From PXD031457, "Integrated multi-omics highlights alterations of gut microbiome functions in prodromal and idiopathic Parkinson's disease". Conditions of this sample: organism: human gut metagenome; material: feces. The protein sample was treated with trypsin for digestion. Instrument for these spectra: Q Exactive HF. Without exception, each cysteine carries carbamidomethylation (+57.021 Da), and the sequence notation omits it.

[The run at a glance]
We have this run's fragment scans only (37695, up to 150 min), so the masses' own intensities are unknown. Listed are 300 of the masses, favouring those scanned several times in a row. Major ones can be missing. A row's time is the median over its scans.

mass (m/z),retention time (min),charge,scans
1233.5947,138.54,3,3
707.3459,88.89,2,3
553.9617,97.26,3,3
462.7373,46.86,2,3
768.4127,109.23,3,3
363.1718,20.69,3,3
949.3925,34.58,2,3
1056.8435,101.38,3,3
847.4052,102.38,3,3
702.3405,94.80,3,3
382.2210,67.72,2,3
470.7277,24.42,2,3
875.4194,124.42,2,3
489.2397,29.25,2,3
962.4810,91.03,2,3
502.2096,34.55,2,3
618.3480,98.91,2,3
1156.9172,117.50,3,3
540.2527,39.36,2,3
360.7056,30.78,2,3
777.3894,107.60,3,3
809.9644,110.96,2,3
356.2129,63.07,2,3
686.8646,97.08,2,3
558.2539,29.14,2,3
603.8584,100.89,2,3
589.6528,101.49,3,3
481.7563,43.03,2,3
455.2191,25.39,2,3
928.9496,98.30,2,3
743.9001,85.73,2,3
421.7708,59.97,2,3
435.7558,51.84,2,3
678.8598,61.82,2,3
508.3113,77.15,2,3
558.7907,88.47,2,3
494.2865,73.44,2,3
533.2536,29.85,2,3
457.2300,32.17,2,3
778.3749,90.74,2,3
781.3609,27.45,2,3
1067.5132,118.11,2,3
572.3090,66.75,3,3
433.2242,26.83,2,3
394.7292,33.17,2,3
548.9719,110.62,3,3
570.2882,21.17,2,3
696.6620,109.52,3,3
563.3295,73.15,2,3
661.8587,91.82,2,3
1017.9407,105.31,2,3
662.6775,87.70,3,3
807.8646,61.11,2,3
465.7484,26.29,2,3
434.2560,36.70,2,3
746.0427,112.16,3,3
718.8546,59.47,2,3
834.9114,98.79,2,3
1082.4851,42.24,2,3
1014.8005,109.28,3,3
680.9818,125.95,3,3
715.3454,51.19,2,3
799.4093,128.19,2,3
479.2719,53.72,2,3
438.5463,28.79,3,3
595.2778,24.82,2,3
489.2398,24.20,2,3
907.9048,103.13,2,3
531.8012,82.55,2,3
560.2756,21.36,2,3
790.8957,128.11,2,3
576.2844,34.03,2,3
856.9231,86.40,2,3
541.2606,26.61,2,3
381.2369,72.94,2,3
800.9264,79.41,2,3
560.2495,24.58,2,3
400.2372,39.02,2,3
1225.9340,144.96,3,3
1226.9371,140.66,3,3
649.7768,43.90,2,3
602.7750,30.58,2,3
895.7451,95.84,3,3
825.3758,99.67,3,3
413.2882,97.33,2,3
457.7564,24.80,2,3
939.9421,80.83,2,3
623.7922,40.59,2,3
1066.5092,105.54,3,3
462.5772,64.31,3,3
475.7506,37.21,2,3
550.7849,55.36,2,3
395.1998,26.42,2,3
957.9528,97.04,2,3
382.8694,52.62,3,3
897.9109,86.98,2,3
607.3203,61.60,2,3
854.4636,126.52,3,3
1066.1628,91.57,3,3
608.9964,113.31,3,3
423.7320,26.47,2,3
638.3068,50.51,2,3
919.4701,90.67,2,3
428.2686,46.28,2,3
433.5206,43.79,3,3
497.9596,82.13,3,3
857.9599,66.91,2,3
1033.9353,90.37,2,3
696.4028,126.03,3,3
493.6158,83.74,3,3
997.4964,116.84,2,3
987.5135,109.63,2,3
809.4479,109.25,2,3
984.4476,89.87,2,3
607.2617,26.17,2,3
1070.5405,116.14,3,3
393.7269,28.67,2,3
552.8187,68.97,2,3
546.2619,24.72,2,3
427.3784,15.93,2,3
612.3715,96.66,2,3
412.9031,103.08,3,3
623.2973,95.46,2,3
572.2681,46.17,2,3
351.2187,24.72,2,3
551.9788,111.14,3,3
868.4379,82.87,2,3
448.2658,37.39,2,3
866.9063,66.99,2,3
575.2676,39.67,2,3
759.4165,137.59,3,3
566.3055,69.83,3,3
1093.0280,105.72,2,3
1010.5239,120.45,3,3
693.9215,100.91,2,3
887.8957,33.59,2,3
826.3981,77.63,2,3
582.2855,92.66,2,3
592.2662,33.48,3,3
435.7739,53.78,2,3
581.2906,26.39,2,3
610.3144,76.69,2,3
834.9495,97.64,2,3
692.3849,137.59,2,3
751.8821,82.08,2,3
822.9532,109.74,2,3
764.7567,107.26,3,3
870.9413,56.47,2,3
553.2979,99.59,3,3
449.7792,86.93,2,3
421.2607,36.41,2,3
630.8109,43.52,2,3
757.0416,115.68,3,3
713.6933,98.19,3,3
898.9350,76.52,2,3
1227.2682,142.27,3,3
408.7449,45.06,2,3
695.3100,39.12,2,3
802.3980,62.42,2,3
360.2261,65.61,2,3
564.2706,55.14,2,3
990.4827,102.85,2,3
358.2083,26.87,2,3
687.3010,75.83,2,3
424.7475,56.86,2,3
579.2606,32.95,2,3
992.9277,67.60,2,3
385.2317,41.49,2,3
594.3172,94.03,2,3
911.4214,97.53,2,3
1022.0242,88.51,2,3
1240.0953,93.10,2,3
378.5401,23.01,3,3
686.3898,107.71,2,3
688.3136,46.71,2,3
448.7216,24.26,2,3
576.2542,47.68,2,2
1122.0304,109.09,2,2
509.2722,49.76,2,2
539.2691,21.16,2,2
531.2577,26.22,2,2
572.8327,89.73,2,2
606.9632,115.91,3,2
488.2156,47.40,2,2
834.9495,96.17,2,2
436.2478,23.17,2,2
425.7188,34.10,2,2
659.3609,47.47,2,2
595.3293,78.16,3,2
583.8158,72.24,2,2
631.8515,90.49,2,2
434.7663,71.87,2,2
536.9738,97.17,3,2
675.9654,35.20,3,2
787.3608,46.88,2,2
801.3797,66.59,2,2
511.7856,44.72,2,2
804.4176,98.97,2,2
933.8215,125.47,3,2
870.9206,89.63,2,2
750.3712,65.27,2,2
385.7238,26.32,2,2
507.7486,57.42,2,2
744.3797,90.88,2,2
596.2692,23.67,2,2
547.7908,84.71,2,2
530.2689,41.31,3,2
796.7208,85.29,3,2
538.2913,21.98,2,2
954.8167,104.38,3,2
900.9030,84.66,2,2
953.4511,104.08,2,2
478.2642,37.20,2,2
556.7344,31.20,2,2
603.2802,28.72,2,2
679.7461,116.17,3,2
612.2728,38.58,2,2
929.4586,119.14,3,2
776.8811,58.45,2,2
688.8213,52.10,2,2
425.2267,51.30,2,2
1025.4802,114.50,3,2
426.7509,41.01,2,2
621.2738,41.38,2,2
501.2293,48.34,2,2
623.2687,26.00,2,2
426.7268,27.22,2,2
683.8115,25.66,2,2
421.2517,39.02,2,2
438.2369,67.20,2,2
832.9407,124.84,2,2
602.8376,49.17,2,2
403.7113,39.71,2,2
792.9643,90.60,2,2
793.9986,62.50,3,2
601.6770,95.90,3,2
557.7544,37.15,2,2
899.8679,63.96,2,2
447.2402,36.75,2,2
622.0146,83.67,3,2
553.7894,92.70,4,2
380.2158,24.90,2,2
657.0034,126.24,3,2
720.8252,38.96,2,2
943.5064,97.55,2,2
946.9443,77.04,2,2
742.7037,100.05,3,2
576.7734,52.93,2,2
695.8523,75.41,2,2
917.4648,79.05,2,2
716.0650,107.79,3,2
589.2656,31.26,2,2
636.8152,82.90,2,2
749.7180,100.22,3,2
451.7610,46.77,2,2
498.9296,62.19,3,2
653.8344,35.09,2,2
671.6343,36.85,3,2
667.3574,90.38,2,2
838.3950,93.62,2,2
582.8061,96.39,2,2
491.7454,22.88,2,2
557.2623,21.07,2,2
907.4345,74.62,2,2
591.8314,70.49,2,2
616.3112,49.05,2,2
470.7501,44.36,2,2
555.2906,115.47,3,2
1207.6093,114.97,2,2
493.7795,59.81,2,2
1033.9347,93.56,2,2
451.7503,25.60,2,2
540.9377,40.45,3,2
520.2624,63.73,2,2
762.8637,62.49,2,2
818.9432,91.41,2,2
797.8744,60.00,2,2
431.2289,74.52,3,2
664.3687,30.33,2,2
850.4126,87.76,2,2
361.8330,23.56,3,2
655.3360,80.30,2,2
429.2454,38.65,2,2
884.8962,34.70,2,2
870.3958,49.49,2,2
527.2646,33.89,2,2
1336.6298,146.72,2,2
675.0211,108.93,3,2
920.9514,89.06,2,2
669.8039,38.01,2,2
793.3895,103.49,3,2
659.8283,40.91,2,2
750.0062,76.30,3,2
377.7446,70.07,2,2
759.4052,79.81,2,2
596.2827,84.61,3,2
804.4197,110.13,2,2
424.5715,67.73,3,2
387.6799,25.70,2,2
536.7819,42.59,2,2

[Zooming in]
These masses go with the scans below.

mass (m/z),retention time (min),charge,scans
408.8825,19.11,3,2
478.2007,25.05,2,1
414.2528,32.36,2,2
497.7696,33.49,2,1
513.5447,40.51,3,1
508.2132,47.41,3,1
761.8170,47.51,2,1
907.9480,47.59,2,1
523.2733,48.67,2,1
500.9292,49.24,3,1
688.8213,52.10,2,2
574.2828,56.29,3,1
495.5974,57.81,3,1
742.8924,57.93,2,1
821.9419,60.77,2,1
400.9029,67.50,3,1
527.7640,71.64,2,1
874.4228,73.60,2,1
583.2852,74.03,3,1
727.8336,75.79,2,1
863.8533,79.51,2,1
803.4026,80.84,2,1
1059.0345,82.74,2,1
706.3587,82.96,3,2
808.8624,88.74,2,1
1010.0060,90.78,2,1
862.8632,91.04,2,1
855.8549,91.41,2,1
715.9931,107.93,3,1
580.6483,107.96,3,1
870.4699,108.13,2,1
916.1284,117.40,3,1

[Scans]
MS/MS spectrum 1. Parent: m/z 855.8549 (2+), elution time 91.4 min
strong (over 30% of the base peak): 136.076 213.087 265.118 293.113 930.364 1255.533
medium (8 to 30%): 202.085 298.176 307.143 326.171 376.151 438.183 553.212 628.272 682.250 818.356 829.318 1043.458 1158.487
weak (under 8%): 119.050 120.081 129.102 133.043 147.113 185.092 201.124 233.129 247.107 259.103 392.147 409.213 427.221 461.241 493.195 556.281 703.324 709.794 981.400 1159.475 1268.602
Candidates, best first: {"YEYPDITFEDMCK": 0.99}
Marked peaks:
120.081  imm F
129.102  y(1)-H2O
133.043  imm C(cam)
136.076  imm Y
147.113  y(1)
185.092  internal PD-CO
213.087  internal PD
265.118  a(2)
293.113  b(2)
307.143  y(2)
326.171  internal PDI
376.151  internal YPD
392.147  internal FED
427.221  internal PDIT
438.183  y(3)
493.195  internal TFED
553.212  y(4)
628.272  y(10)^2
682.250  y(5)
709.794  y(11)^2
829.318  y(6)
930.364  y(7)
1043.458  y(8)
1158.487  b(9)
1255.533  y(10)

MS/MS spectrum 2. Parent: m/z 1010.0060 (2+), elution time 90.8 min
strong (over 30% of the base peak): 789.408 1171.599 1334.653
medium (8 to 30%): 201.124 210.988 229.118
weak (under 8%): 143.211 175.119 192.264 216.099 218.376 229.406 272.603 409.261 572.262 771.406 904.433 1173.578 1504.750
Candidates, best first: {"DIASQGIYPAVDPLESTSR": 0.90}
Marked peaks:
175.119  y(1)
201.124  a(2)
216.099  internal SQ
229.118  b(2)
572.262  b(6)
771.406  y(7)-H2O
789.408  y(7)
904.433  y(8)
1171.599  y(11)
1334.653  y(12)
1504.750  y(14)

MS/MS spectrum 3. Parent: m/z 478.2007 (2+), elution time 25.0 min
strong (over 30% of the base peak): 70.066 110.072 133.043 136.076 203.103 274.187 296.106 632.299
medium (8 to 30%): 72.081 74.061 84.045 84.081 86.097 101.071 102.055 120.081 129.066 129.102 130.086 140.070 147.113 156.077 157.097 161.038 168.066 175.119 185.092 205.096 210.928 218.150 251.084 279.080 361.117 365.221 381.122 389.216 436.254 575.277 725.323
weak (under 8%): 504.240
Candidates, best first: {"CYGADDVR": 0.99}
Marked peaks:
72.081  imm V
101.071  internal GA-CO
129.066  internal GA
133.043  a(1)
136.076  imm Y
175.119  y(1)
274.187  y(2)
296.106  a(2)
381.122  b(3)
389.216  y(3)
504.240  y(4)
575.277  y(5)
632.299  y(6)

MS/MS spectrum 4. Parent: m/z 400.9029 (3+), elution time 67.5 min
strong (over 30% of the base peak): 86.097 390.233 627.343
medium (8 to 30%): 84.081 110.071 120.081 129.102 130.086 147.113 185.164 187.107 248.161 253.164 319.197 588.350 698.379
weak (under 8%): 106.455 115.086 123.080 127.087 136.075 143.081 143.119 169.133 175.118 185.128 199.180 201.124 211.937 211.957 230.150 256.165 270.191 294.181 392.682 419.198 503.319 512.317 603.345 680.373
Candidates, best first: {"LRIEDALAATK": 0.99}
Marked peaks:
84.081  imm K-NH3
86.097  imm L/I
115.086  internal AA-CO
127.087  b(2)-NH3^2
129.102  y(1)-H2O
130.086  y(1)-NH3
143.081  internal AA
147.113  y(1)
185.128  internal AL
187.107  y(4)-NH3^2
230.150  y(2)-H2O
248.161  y(2)
253.164  b(2)-NH3
256.165  internal ALA
270.191  b(2)
319.197  y(3)
390.233  y(4)
503.319  y(5)
512.317  b(4)
627.343  b(5)
680.373  b(6)-H2O
698.379  b(6)

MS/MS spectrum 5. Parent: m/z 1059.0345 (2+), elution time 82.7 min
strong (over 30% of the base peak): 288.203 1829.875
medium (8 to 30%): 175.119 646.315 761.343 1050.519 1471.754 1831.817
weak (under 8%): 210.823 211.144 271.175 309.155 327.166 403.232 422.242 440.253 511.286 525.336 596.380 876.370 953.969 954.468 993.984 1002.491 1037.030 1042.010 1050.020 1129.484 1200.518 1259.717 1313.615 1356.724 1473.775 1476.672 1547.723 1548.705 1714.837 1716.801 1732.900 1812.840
Candidates, best first: {"LPAGTIAYLANRDDNEDLR": 0.99}
Marked peaks:
175.119  y(1)
211.144  b(2)
271.175  y(2)-NH3
288.203  y(2)
327.166  internal PAGT
403.232  y(3)
422.242  b(5)-H2O
440.253  b(5)
511.286  internal PAGTIA
646.315  y(5)
761.343  y(6)
876.370  y(7)
953.969  y(17)^2
954.468  y(17)^2 isotope
993.984  y(18)-NH3^2
1002.491  y(18)^2
1050.020  prec-H2O^2
1050.519  prec-NH3^2
1129.484  y(9)-NH3
1200.518  y(10)-NH3
1313.615  y(11)-NH3
1356.724  b(13)
1471.754  b(14)
1476.672  y(12)-NH3
1714.837  b(16)
1812.840  b(17)-NH3
1829.875  b(17)

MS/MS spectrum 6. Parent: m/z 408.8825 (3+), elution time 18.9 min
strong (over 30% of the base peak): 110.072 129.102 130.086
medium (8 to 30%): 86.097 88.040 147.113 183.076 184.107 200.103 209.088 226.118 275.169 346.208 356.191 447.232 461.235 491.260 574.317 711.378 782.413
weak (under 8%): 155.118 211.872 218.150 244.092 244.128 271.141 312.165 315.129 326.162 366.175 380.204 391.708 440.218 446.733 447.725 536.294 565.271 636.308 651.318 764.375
Candidates, best first: {"DKAQAHIDAGAK": 0.99}
Marked peaks:
86.097  imm L/I
88.040  a(1)
110.072  imm H
129.102  y(1)-H2O
130.086  y(1)-NH3
147.113  y(1)
200.103  internal AQ
218.150  y(2)
226.118  b(2)-H2O
244.092  internal DAG
244.128  b(2)
271.141  internal AQA
275.169  y(3)
315.129  internal DAGA
326.162  b(6)^2
346.208  y(4)
356.191  y(7)^2
366.175  internal HID
391.708  y(8)^2
440.218  b(8)^2
446.733  y(9)-H2O^2
447.232  y(9)-NH3^2
461.235  y(5)
491.260  y(10)^2
574.317  y(6)
651.318  b(6)
711.378  y(7)
782.413  y(8)

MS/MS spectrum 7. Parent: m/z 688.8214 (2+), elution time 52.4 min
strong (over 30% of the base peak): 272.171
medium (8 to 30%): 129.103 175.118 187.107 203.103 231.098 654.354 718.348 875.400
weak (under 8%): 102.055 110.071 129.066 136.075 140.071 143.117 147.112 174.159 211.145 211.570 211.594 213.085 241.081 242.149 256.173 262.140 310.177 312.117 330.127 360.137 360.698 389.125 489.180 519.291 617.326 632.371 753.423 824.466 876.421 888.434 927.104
Candidates, best first: {"TEEEAVAM(+15.99)IDPR": 0.99}
Marked peaks:
102.055  imm E
175.118  y(1)
203.103  a(2)
213.085  b(2)-H2O
231.098  b(2)
242.149  internal AVA
272.171  y(2)
312.117  internal EEA-H2O
330.127  internal EEA
360.137  b(3)
489.180  b(4)
654.354  y(6)-CH4SO
718.348  y(6)
753.423  y(7)-CH4SO

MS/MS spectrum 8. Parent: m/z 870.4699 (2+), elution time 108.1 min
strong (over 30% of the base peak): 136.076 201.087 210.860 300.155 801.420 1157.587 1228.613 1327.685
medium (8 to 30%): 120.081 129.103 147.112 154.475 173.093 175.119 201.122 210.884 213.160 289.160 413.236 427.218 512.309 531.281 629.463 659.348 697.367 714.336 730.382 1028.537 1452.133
Candidates, best first: {"EAVLVAENIAAQLENR": 0.99}
Marked peaks:
173.093  a(2)
175.119  y(1)
201.087  b(2)
213.160  internal VL
289.160  y(2)
300.155  b(3)
413.236  b(4)
512.309  b(5)
531.281  y(4)
659.348  y(5)
730.382  y(6)
801.420  y(7)
1028.537  y(9)
1157.587  y(10)
1228.613  y(11)
1327.685  y(12)

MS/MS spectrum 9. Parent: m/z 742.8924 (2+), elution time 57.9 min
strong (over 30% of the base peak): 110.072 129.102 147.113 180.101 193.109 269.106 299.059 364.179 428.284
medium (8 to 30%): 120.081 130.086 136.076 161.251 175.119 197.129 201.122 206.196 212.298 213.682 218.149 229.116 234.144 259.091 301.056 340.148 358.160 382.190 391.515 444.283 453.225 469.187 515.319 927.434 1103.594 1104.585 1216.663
Candidates, best first: {"HMIAVTSETSPLAK": 0.50, "HMLAVTSETSPLAK": 0.50}
Leucine and isoleucine cannot be told apart here.
Marked peaks for the first candidate:
110.072  imm H
129.102  y(1)-H2O
130.086  y(1)-NH3
147.113  y(1)
201.122  y(2)-NH3
218.149  y(2)
269.106  b(2)
364.179  b(3)-H2O
382.190  b(3)
428.284  y(4)
453.225  b(4)
515.319  y(5)
1103.594  y(11)
1216.663  y(12)

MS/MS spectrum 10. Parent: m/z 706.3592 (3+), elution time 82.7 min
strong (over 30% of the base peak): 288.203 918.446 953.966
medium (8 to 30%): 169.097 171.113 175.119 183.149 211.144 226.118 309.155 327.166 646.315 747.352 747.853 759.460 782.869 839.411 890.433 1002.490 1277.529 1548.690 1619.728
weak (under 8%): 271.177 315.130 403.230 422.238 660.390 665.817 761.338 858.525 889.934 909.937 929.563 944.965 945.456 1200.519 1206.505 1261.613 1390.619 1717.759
The same neutral mass as scan 5, in a different charge state and at about the same time. Shared peaks include scan 5's b(2), y(1), y(2), y(3), y(5), y(6), y(17)^2 and y(18)^2.
Candidates, best first: {"LPAGTIAYLANRDDNEDLR": 0.99}
Marked peaks:
169.097  internal PA
175.119  y(1)
183.149  a(2)
211.144  b(2)
226.118  internal PAG
271.177  y(2)-NH3
288.203  y(2)
327.166  internal PAGT
403.230  y(3)
422.238  b(5)-H2O
646.315  y(5)
665.817  y(11)^2
747.352  y(12)^2
747.853  y(12)^2 isotope
761.338  y(6)
782.869  y(13)^2
839.411  y(14)^2
889.934  y(15)^2
890.433  y(15)^2 isotope
909.937  y(16)-NH3^2
918.446  y(16)^2
944.965  y(17)-H2O^2
945.456  y(17)-NH3^2
953.966  y(17)^2
1002.490  y(18)^2
1200.519  y(10)-NH3

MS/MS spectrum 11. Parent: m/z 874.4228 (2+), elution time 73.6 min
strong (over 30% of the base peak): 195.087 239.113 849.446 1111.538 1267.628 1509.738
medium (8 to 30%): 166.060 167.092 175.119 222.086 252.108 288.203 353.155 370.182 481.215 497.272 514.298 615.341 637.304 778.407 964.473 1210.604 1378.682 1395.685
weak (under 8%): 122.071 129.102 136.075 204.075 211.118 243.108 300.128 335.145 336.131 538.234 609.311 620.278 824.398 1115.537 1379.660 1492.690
Candidates, best first: {"THNQGVFDAYTPEIR": 0.99}
Marked peaks:
136.075  imm Y
175.119  y(1)
211.118  a(2)
239.113  b(2)
243.108  internal NQ
252.108  internal HN
288.203  y(2)
300.128  internal NQG
335.145  b(3)-H2O
336.131  b(3)-NH3
353.155  b(3)
481.215  b(4)
497.272  y(4)-NH3
514.298  y(4)
538.234  b(5)
609.311  a(6)
615.341  y(5)
620.278  b(6)-NH3
637.304  b(6)
778.407  y(6)
849.446  y(7)
964.473  y(8)
1111.538  y(9)
1210.604  y(10)
1267.628  y(11)
1395.685  y(12)
1492.690  y(13)-NH3
1509.738  y(13)

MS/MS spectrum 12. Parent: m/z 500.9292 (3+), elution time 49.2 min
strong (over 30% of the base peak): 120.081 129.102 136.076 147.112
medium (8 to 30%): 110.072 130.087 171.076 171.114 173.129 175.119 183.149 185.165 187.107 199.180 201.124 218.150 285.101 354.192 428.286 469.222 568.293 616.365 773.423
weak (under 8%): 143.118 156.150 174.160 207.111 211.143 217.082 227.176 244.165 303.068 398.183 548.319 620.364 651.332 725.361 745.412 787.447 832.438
Candidates, best first: {"HM(+15.99)IAVTSETSPLAK": 0.50, "HM(+15.99)LAVTSETSPLAK": 0.50}
Leucine and isoleucine cannot be told apart here.
Marked peaks for the first candidate:
110.072  imm H
129.102  y(1)-H2O
130.087  y(1)-NH3
147.112  y(1)
201.124  y(2)-NH3
218.150  y(2)
285.101  b(2)
398.183  b(3)
428.286  y(4)
469.222  b(4)
568.293  b(5)
616.365  y(6)
651.332  b(6)-H2O
745.412  y(7)
832.438  y(8)

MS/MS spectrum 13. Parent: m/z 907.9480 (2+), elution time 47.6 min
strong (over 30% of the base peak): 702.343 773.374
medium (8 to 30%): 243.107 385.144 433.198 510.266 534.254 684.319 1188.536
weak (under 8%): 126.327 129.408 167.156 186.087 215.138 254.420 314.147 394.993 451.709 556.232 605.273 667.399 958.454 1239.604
Candidates, best first: {"GANATLVTENAAPATGNDK": 0.90}
Marked peaks:
186.087  internal AN
215.138  internal TL
243.107  b(3)
314.147  b(4)
433.198  y(4)
510.266  b(6)-H2O
534.254  y(5)
556.232  internal PATGND
684.319  y(7)-H2O
702.343  y(7)
773.374  y(8)
958.454  y(10)
1188.536  y(12)

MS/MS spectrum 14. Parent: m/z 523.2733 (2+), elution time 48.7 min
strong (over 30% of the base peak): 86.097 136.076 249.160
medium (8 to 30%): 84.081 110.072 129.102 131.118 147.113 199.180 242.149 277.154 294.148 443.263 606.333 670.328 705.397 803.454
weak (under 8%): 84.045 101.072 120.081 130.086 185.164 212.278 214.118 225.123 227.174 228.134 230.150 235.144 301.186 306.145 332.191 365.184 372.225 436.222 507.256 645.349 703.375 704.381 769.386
Candidates, best first: {"YLVYAAAM(+15.99)K": 0.99}
Marked peaks:
84.081  imm K-NH3
86.097  imm L/I
129.102  y(1)-H2O
130.086  y(1)-NH3
136.076  imm Y
147.113  y(1)
214.118  internal AAA
230.150  y(2)-CH4SO
249.160  a(2)
277.154  b(2)
294.148  y(2)
301.186  y(3)-CH4SO
306.145  internal YAA
365.184  y(3)
372.225  y(4)-CH4SO
436.222  y(4)
443.263  y(5)-CH4SO
507.256  y(5)
670.328  y(6)
705.397  y(7)-CH4SO
769.386  y(7)

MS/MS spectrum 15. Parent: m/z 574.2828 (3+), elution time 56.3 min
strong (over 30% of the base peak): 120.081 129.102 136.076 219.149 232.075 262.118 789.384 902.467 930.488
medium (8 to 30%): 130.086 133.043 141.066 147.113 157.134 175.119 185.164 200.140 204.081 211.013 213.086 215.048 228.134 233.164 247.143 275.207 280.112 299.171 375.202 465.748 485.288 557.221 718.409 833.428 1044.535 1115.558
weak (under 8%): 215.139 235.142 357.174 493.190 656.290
Candidates, best first: {"ACFNLANPDSEQVKK": 0.99}
Marked peaks:
120.081  imm F
129.102  y(1)-H2O
130.086  y(1)-NH3
133.043  imm C(cam)
147.113  y(1)
204.081  a(2)
232.075  b(2)
275.207  y(2)
299.171  internal NLA
357.174  internal EQV
375.202  internal FNL
465.748  y(8)^2
493.190  b(4)
557.221  internal PDSEQ
656.290  internal PDSEQV
718.409  y(6)
833.428  y(7)
930.488  y(8)
1044.535  y(9)
1115.558  y(10)

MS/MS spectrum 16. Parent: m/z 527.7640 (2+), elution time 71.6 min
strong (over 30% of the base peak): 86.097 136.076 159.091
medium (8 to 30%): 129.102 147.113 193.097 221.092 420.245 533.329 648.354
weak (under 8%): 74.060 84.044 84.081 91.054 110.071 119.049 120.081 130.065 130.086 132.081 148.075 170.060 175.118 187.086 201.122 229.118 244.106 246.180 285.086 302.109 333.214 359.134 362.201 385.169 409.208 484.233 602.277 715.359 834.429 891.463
Candidates, best first: {"YGWDISSVK": 0.99}
Marked peaks:
84.081  imm K-NH3
86.097  imm L/I
129.102  y(1)-H2O
130.086  y(1)-NH3
136.076  imm Y
147.113  y(1)
159.091  imm W
193.097  a(2)
201.122  internal IS
221.092  b(2)
229.118  internal DI
244.106  internal GW
246.180  y(2)
333.214  y(3)
359.134  internal GWD
409.208  y(7)-NH3^2
420.245  y(4)
533.329  y(5)
648.354  y(6)
834.429  y(7)
891.463  y(8)

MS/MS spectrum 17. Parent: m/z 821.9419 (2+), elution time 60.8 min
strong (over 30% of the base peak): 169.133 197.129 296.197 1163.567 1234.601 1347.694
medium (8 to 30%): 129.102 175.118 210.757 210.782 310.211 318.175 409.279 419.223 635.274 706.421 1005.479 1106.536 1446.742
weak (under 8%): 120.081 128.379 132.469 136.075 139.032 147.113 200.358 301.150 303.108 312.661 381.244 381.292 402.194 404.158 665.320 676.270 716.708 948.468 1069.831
Candidates, best first: {"VPVIAGTGSNSTAEAIR": 0.99}
Marked peaks:
169.133  a(2)
175.118  y(1)
197.129  b(2)
296.197  b(3)
310.211  internal PVI
409.279  b(4)
948.468  y(9)
1005.479  y(10)
1106.536  y(11)
1163.567  y(12)
1234.601  y(13)
1347.694  y(14)
1446.742  y(15)

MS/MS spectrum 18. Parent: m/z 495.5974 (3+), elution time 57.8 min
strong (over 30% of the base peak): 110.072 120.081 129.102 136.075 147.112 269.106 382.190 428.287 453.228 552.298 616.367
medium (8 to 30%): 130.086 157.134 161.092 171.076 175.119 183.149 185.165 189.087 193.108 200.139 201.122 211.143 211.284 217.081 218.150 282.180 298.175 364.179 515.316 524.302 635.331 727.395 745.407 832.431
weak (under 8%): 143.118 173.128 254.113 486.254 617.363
Candidates, best first: {"HMIAVTSETSPLAK": 0.50, "HMLAVTSETSPLAK": 0.50}
Leucine and isoleucine cannot be told apart here.
Marked peaks for the first candidate:
110.072  imm H
129.102  y(1)-H2O
130.086  y(1)-NH3
147.112  y(1)
161.092  internal TS-CO
171.076  internal TS-H2O
183.149  internal PL-CO
189.087  internal TS
200.139  y(2)-H2O
201.122  y(2)-NH3
211.143  internal PL
217.081  internal SE
218.150  y(2)
269.106  b(2)
282.180  internal PLA
298.175  internal SPL
364.179  b(3)-H2O
382.190  b(3)
428.287  y(4)
453.228  b(4)
515.316  y(5)
524.302  a(5)
552.298  b(5)
616.367  y(6)
635.331  b(6)-H2O
727.395  y(7)-H2O
745.407  y(7)
832.431  y(8)

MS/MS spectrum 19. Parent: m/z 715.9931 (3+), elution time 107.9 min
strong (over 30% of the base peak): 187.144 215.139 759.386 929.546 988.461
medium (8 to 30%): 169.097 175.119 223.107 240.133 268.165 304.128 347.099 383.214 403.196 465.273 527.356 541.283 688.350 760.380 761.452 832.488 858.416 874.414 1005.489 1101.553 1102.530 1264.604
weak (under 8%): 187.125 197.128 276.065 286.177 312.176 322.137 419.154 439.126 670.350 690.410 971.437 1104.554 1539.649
Candidates, best first: {"TLASYADCYINDAFGTAHR": 0.99}
Marked peaks:
175.119  y(1)
187.144  a(2)
197.128  b(2)-H2O
215.139  b(2)
268.165  b(3)-H2O
276.065  internal DC
286.177  b(3)
304.128  internal ASY-H2O
312.176  y(2)
322.137  internal ASY
347.099  internal ADC
383.214  y(3)
439.126  internal DCY
541.283  y(5)
688.350  y(6)
759.386  y(7)
874.414  y(8)
971.437  y(9)-NH3
988.461  y(9)
1264.604  y(11)
1539.649  y(13)

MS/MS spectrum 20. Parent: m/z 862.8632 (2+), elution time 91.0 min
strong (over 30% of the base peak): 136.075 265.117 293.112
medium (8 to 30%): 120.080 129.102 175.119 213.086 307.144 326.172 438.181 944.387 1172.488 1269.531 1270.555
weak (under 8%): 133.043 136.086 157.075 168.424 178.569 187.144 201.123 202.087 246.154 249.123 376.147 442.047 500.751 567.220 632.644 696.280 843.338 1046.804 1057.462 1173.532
Candidates, best first: unknown

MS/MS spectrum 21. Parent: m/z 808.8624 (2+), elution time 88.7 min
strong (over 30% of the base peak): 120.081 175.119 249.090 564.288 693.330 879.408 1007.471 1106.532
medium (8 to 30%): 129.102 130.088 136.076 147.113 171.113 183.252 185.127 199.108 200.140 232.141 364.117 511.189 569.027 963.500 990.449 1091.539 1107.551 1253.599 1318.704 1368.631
Candidates, best first: {"M(+15.99)TDFWGIGNRM(+15.99)EK": 0.75}
Marked peaks:
120.081  imm F
129.102  y(1)-H2O
130.088  y(1)-NH3
147.113  y(1)
249.090  b(2)
364.117  b(3)
511.189  b(4)
693.330  y(5)
1106.532  y(9)
1253.599  y(10)
1368.631  y(11)

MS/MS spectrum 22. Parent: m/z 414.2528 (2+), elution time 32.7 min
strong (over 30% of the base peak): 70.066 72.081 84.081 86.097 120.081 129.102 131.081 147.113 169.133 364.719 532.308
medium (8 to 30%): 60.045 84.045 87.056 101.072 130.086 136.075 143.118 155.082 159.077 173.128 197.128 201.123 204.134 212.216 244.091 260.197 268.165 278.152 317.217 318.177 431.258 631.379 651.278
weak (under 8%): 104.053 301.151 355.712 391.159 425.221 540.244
Candidates, best first: {"VPVTINGK": 0.99}
Marked peaks:
70.066  imm P
72.081  imm V
84.081  imm K-NH3
86.097  imm L/I
87.056  imm N
129.102  y(1)-H2O
130.086  y(1)-NH3
147.113  y(1)
169.133  a(2)
173.128  internal VT-CO
197.128  b(2)
201.123  internal VT
204.134  y(2)
301.151  y(3)-NH3
318.177  y(3)
355.712  y(7)-H2O^2
364.719  y(7)^2
431.258  y(4)
532.308  y(5)
631.379  y(6)

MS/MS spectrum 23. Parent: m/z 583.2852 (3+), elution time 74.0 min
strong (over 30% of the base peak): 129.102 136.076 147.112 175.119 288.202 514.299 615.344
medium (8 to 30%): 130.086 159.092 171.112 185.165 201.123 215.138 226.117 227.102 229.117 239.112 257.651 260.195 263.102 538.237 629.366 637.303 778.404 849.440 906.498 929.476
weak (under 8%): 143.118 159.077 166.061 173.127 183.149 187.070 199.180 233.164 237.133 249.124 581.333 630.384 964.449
Same neutral mass as scan 11, in a different charge state and at about the same time. Shared peaks include scan 11's b(5), b(6), y(1), y(2), y(4), y(5), y(6) and y(7).
Candidates, best first: {"THNQGVFDAYTPEIR": 0.99}
Marked peaks:
136.076  imm Y
159.077  internal DA-CO
175.119  y(1)
187.070  internal DA
227.102  internal PE
239.112  b(2)
257.651  y(4)^2
263.102  internal FD
288.202  y(2)
514.299  y(4)
538.237  b(5)
615.344  y(5)
637.303  b(6)
778.404  y(6)
849.440  y(7)

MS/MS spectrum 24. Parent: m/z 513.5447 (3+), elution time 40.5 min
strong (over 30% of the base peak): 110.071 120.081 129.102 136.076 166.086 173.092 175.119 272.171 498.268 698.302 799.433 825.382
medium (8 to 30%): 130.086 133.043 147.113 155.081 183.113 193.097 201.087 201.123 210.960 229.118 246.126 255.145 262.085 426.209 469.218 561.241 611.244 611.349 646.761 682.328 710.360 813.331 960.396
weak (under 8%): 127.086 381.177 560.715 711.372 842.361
Candidates, best first: {"VM(+15.99)ATCFDHCEPR": 0.99}
Marked peaks:
110.071  imm H
120.081  imm F
133.043  imm C(cam)
175.119  y(1)
183.113  b(2)-CH4SO
255.145  y(2)-NH3
272.171  y(2)
560.715  y(8)^2
561.241  y(4)
611.244  y(9)^2
646.761  y(10)^2
698.302  y(5)
813.331  y(6)
960.396  y(7)

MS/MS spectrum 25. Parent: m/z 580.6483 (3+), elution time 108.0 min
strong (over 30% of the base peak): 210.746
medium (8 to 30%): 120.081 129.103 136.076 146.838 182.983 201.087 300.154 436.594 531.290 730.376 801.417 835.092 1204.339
The same neutral mass as scan 8, at another charge and at about the same time. Shared peaks include scan 8's b(2), b(3), y(4), y(6) and y(7).
Candidates, best first: {"EAVLVAENIAAQLENR": 0.90}
Marked peaks:
201.087  b(2)
300.154  b(3)
531.290  y(4)
730.376  y(6)
801.417  y(7)

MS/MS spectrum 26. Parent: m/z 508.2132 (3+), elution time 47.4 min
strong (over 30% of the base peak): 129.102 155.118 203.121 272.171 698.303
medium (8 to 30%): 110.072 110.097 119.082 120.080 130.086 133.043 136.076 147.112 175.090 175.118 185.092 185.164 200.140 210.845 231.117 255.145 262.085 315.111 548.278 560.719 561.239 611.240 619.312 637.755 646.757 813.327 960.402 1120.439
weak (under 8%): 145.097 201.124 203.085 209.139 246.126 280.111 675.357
Against scan 24, the neutral mass is about 15.99 Da lighter. Shared peaks include scan 24's y(2), y(4), y(5), y(6), y(7), y(8)^2, y(9)^2 and y(10)^2.
Candidates, best first: {"VMATCFDHCEPR": 0.99}
Marked peaks:
110.072  imm H
120.080  imm F
133.043  imm C(cam)
175.090  internal MA-CO
175.118  y(1)
203.085  internal MA
203.121  a(2)
231.117  b(2)
255.145  y(2)-NH3
262.085  internal TC
272.171  y(2)
560.719  y(8)^2
561.239  y(4)
611.240  y(9)^2
637.755  y(10)-H2O^2
646.757  y(10)^2
698.303  y(5)
813.327  y(6)
960.402  y(7)
1120.439  y(8)

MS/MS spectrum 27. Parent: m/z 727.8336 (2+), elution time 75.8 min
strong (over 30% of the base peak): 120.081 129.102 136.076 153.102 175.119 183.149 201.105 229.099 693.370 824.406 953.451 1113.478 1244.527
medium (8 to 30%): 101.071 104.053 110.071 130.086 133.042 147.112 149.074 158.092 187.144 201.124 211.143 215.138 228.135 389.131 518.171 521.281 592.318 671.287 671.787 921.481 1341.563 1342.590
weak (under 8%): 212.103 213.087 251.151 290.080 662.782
Candidates, best first: {"IPMCEMTAAQFR": 0.99}
Marked peaks:
101.071  imm Q
104.053  imm M
120.081  imm F
133.042  imm C(cam)
158.092  y(1)-NH3
175.119  y(1)
183.149  a(2)
201.105  internal PM-CO
211.143  b(2)
229.099  internal PM
290.080  internal CE
389.131  internal PMC
518.171  internal PMCE
521.281  y(4)
592.318  y(5)
662.782  y(11)-NH3^2
671.287  y(11)^2
671.787  y(11)^2 isotope
693.370  y(6)
824.406  y(7)
953.451  y(8)
1113.478  y(9)
1244.527  y(10)
1341.563  y(11)

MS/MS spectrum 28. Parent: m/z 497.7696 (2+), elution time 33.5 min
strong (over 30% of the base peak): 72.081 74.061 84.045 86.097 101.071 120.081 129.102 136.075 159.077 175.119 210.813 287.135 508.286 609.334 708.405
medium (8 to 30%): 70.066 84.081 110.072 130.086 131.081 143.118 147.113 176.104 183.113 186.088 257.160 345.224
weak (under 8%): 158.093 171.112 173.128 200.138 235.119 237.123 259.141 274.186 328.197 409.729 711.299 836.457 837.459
Candidates, best first: {"TGQVTYAVR": 0.99}
Marked peaks:
72.081  imm V
74.061  a(1)
84.045  imm Q-NH3
101.071  imm Q
131.081  a(2)
136.075  imm Y
143.118  internal AV-CO
158.093  y(1)-NH3
159.077  b(2)
171.112  internal AV
175.119  y(1)
186.088  internal GQ
257.160  y(2)-NH3
259.141  a(3)
274.186  y(2)
287.135  b(3)
328.197  y(3)-NH3
345.224  y(3)
409.729  y(7)-H2O^2
508.286  y(4)
609.334  y(5)
708.405  y(6)
836.457  y(7)

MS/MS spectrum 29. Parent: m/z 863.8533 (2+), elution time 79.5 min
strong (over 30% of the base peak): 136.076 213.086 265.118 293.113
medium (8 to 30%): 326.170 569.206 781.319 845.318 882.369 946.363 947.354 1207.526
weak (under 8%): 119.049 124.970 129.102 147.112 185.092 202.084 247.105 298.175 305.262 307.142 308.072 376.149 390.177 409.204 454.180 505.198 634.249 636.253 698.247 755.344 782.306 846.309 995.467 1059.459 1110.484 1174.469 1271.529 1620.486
Compared with scan 1, the neutral mass is about 16.00 Da heavier. Recurring here: that scan's b(2), y(1) and y(2). Moved by the same mass: that scan's y(3) to 454.180, y(4) to 569.206, y(5) to 698.247, y(6) to 845.318, y(7) to 946.363.
Candidates, best first: {"YEYPDITFEDM(+15.99)CK": 0.99}
Marked peaks:
129.102  y(1)-H2O
136.076  imm Y
147.112  y(1)
185.092  internal PD-CO
213.086  internal PD
265.118  a(2)
293.113  b(2)
307.142  y(2)
308.072  internal M(+15.99)C
326.170  internal PDI
376.149  internal YPD
390.177  y(3)-CH4SO
454.180  y(3)
569.206  y(4)
634.249  y(5)-CH4SO
698.247  y(5)
781.319  y(6)-CH4SO
845.318  y(6)
882.369  y(7)-CH4SO
946.363  y(7)
1059.459  y(8)
1174.469  y(9)
1207.526  y(10)-CH4SO
1271.529  y(10)

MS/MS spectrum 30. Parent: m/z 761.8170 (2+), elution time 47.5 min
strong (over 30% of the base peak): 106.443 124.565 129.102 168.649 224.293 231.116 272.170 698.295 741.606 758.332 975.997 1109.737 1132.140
Same neutral mass as scan 26, in a different charge state and at about the same time. Recurring here: that scan's b(2), y(2) and y(5).
Candidates, best first: {"VMATCFDHCEPR": 0.90}
Marked peaks:
231.116  b(2)
272.170  y(2)
698.295  y(5)

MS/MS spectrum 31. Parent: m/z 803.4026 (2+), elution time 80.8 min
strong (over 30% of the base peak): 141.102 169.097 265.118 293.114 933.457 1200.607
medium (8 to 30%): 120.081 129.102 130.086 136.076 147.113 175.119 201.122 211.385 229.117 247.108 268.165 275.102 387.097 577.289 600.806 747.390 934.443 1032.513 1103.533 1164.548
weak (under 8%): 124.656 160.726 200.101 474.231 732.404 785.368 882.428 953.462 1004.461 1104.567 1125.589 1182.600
Candidates, best first: {"EYIPAVGEGIEEATK": 0.99}
Marked peaks:
129.102  y(1)-H2O
130.086  y(1)-NH3
136.076  imm Y
141.102  internal PA-CO
147.113  y(1)
169.097  internal PA
265.118  a(2)
268.165  internal PAV
275.102  b(2)-H2O
293.114  b(2)
577.289  y(5)
600.806  y(12)^2
747.390  y(7)
933.457  y(9)
1032.513  y(10)
1182.600  y(12)-H2O
1200.607  y(12)

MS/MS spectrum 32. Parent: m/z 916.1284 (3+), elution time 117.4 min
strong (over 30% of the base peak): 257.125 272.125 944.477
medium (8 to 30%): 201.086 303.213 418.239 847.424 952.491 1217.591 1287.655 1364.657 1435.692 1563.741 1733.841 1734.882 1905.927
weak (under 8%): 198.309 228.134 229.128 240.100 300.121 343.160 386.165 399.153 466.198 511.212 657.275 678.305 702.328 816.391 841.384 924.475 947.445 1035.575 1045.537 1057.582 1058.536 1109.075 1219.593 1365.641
Candidates, best first: {"NAAEAAEAIGIGLQAFCIPGSVADDRK via the M+2 peak": 0.99}
Marked peaks:
201.086  internal AE
228.134  internal GIG
229.128  a(3)
240.100  b(3)-NH3
257.125  b(3)
272.125  internal AAE
303.213  y(2)
343.160  internal AAEA
386.165  b(4)
418.239  y(3)
511.212  b(6)-NH3
657.275  b(7)
847.424  y(8)
944.477  y(9)
952.491  y(18)^2
1109.075  y(21)^2
1217.591  y(11)
1364.657  y(12)
1435.692  y(13)
1563.741  y(14)
1733.841  y(16)

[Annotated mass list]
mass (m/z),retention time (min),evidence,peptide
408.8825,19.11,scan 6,DKAQAHIDAGAK
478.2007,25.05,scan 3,CYGADDVR
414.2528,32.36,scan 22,VPVTINGK
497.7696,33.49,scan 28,TGQVTYAVR
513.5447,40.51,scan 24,VM(+15.99)ATCFDHCEPR
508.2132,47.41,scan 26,VMATCFDHCEPR
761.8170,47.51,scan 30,VMATCFDHCEPR
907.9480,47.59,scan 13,GANATLVTENAAPATGNDK
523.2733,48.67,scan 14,YLVYAAAM(+15.99)K
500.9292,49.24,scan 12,HM(+15.99)IAVTSETSPLAK (I or L uncertain)
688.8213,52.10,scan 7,TEEEAVAM(+15.99)IDPR
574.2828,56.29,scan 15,ACFNLANPDSEQVKK
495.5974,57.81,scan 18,HMIAVTSETSPLAK (I or L uncertain)
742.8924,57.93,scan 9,HMIAVTSETSPLAK (I or L uncertain)
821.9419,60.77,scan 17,VPVIAGTGSNSTAEAIR
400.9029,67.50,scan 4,LRIEDALAATK
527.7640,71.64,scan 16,YGWDISSVK
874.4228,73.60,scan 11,THNQGVFDAYTPEIR
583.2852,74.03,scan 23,THNQGVFDAYTPEIR
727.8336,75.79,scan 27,IPMCEMTAAQFR
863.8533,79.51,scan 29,YEYPDITFEDM(+15.99)CK
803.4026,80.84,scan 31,EYIPAVGEGIEEATK
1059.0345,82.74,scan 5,LPAGTIAYLANRDDNEDLR
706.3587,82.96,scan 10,LPAGTIAYLANRDDNEDLR
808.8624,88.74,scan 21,M(+15.99)TDFWGIGNRM(+15.99)EK (uncertain)
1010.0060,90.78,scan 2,DIASQGIYPAVDPLESTSR
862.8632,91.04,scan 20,unlabelled
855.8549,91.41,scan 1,YEYPDITFEDMCK
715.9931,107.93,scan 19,TLASYADCYINDAFGTAHR
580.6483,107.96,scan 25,EAVLVAENIAAQLENR
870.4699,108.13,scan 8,EAVLVAENIAAQLENR
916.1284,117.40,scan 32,NAAEAAEAIGIGLQAFCIPGSVADDRK via the M+2 peak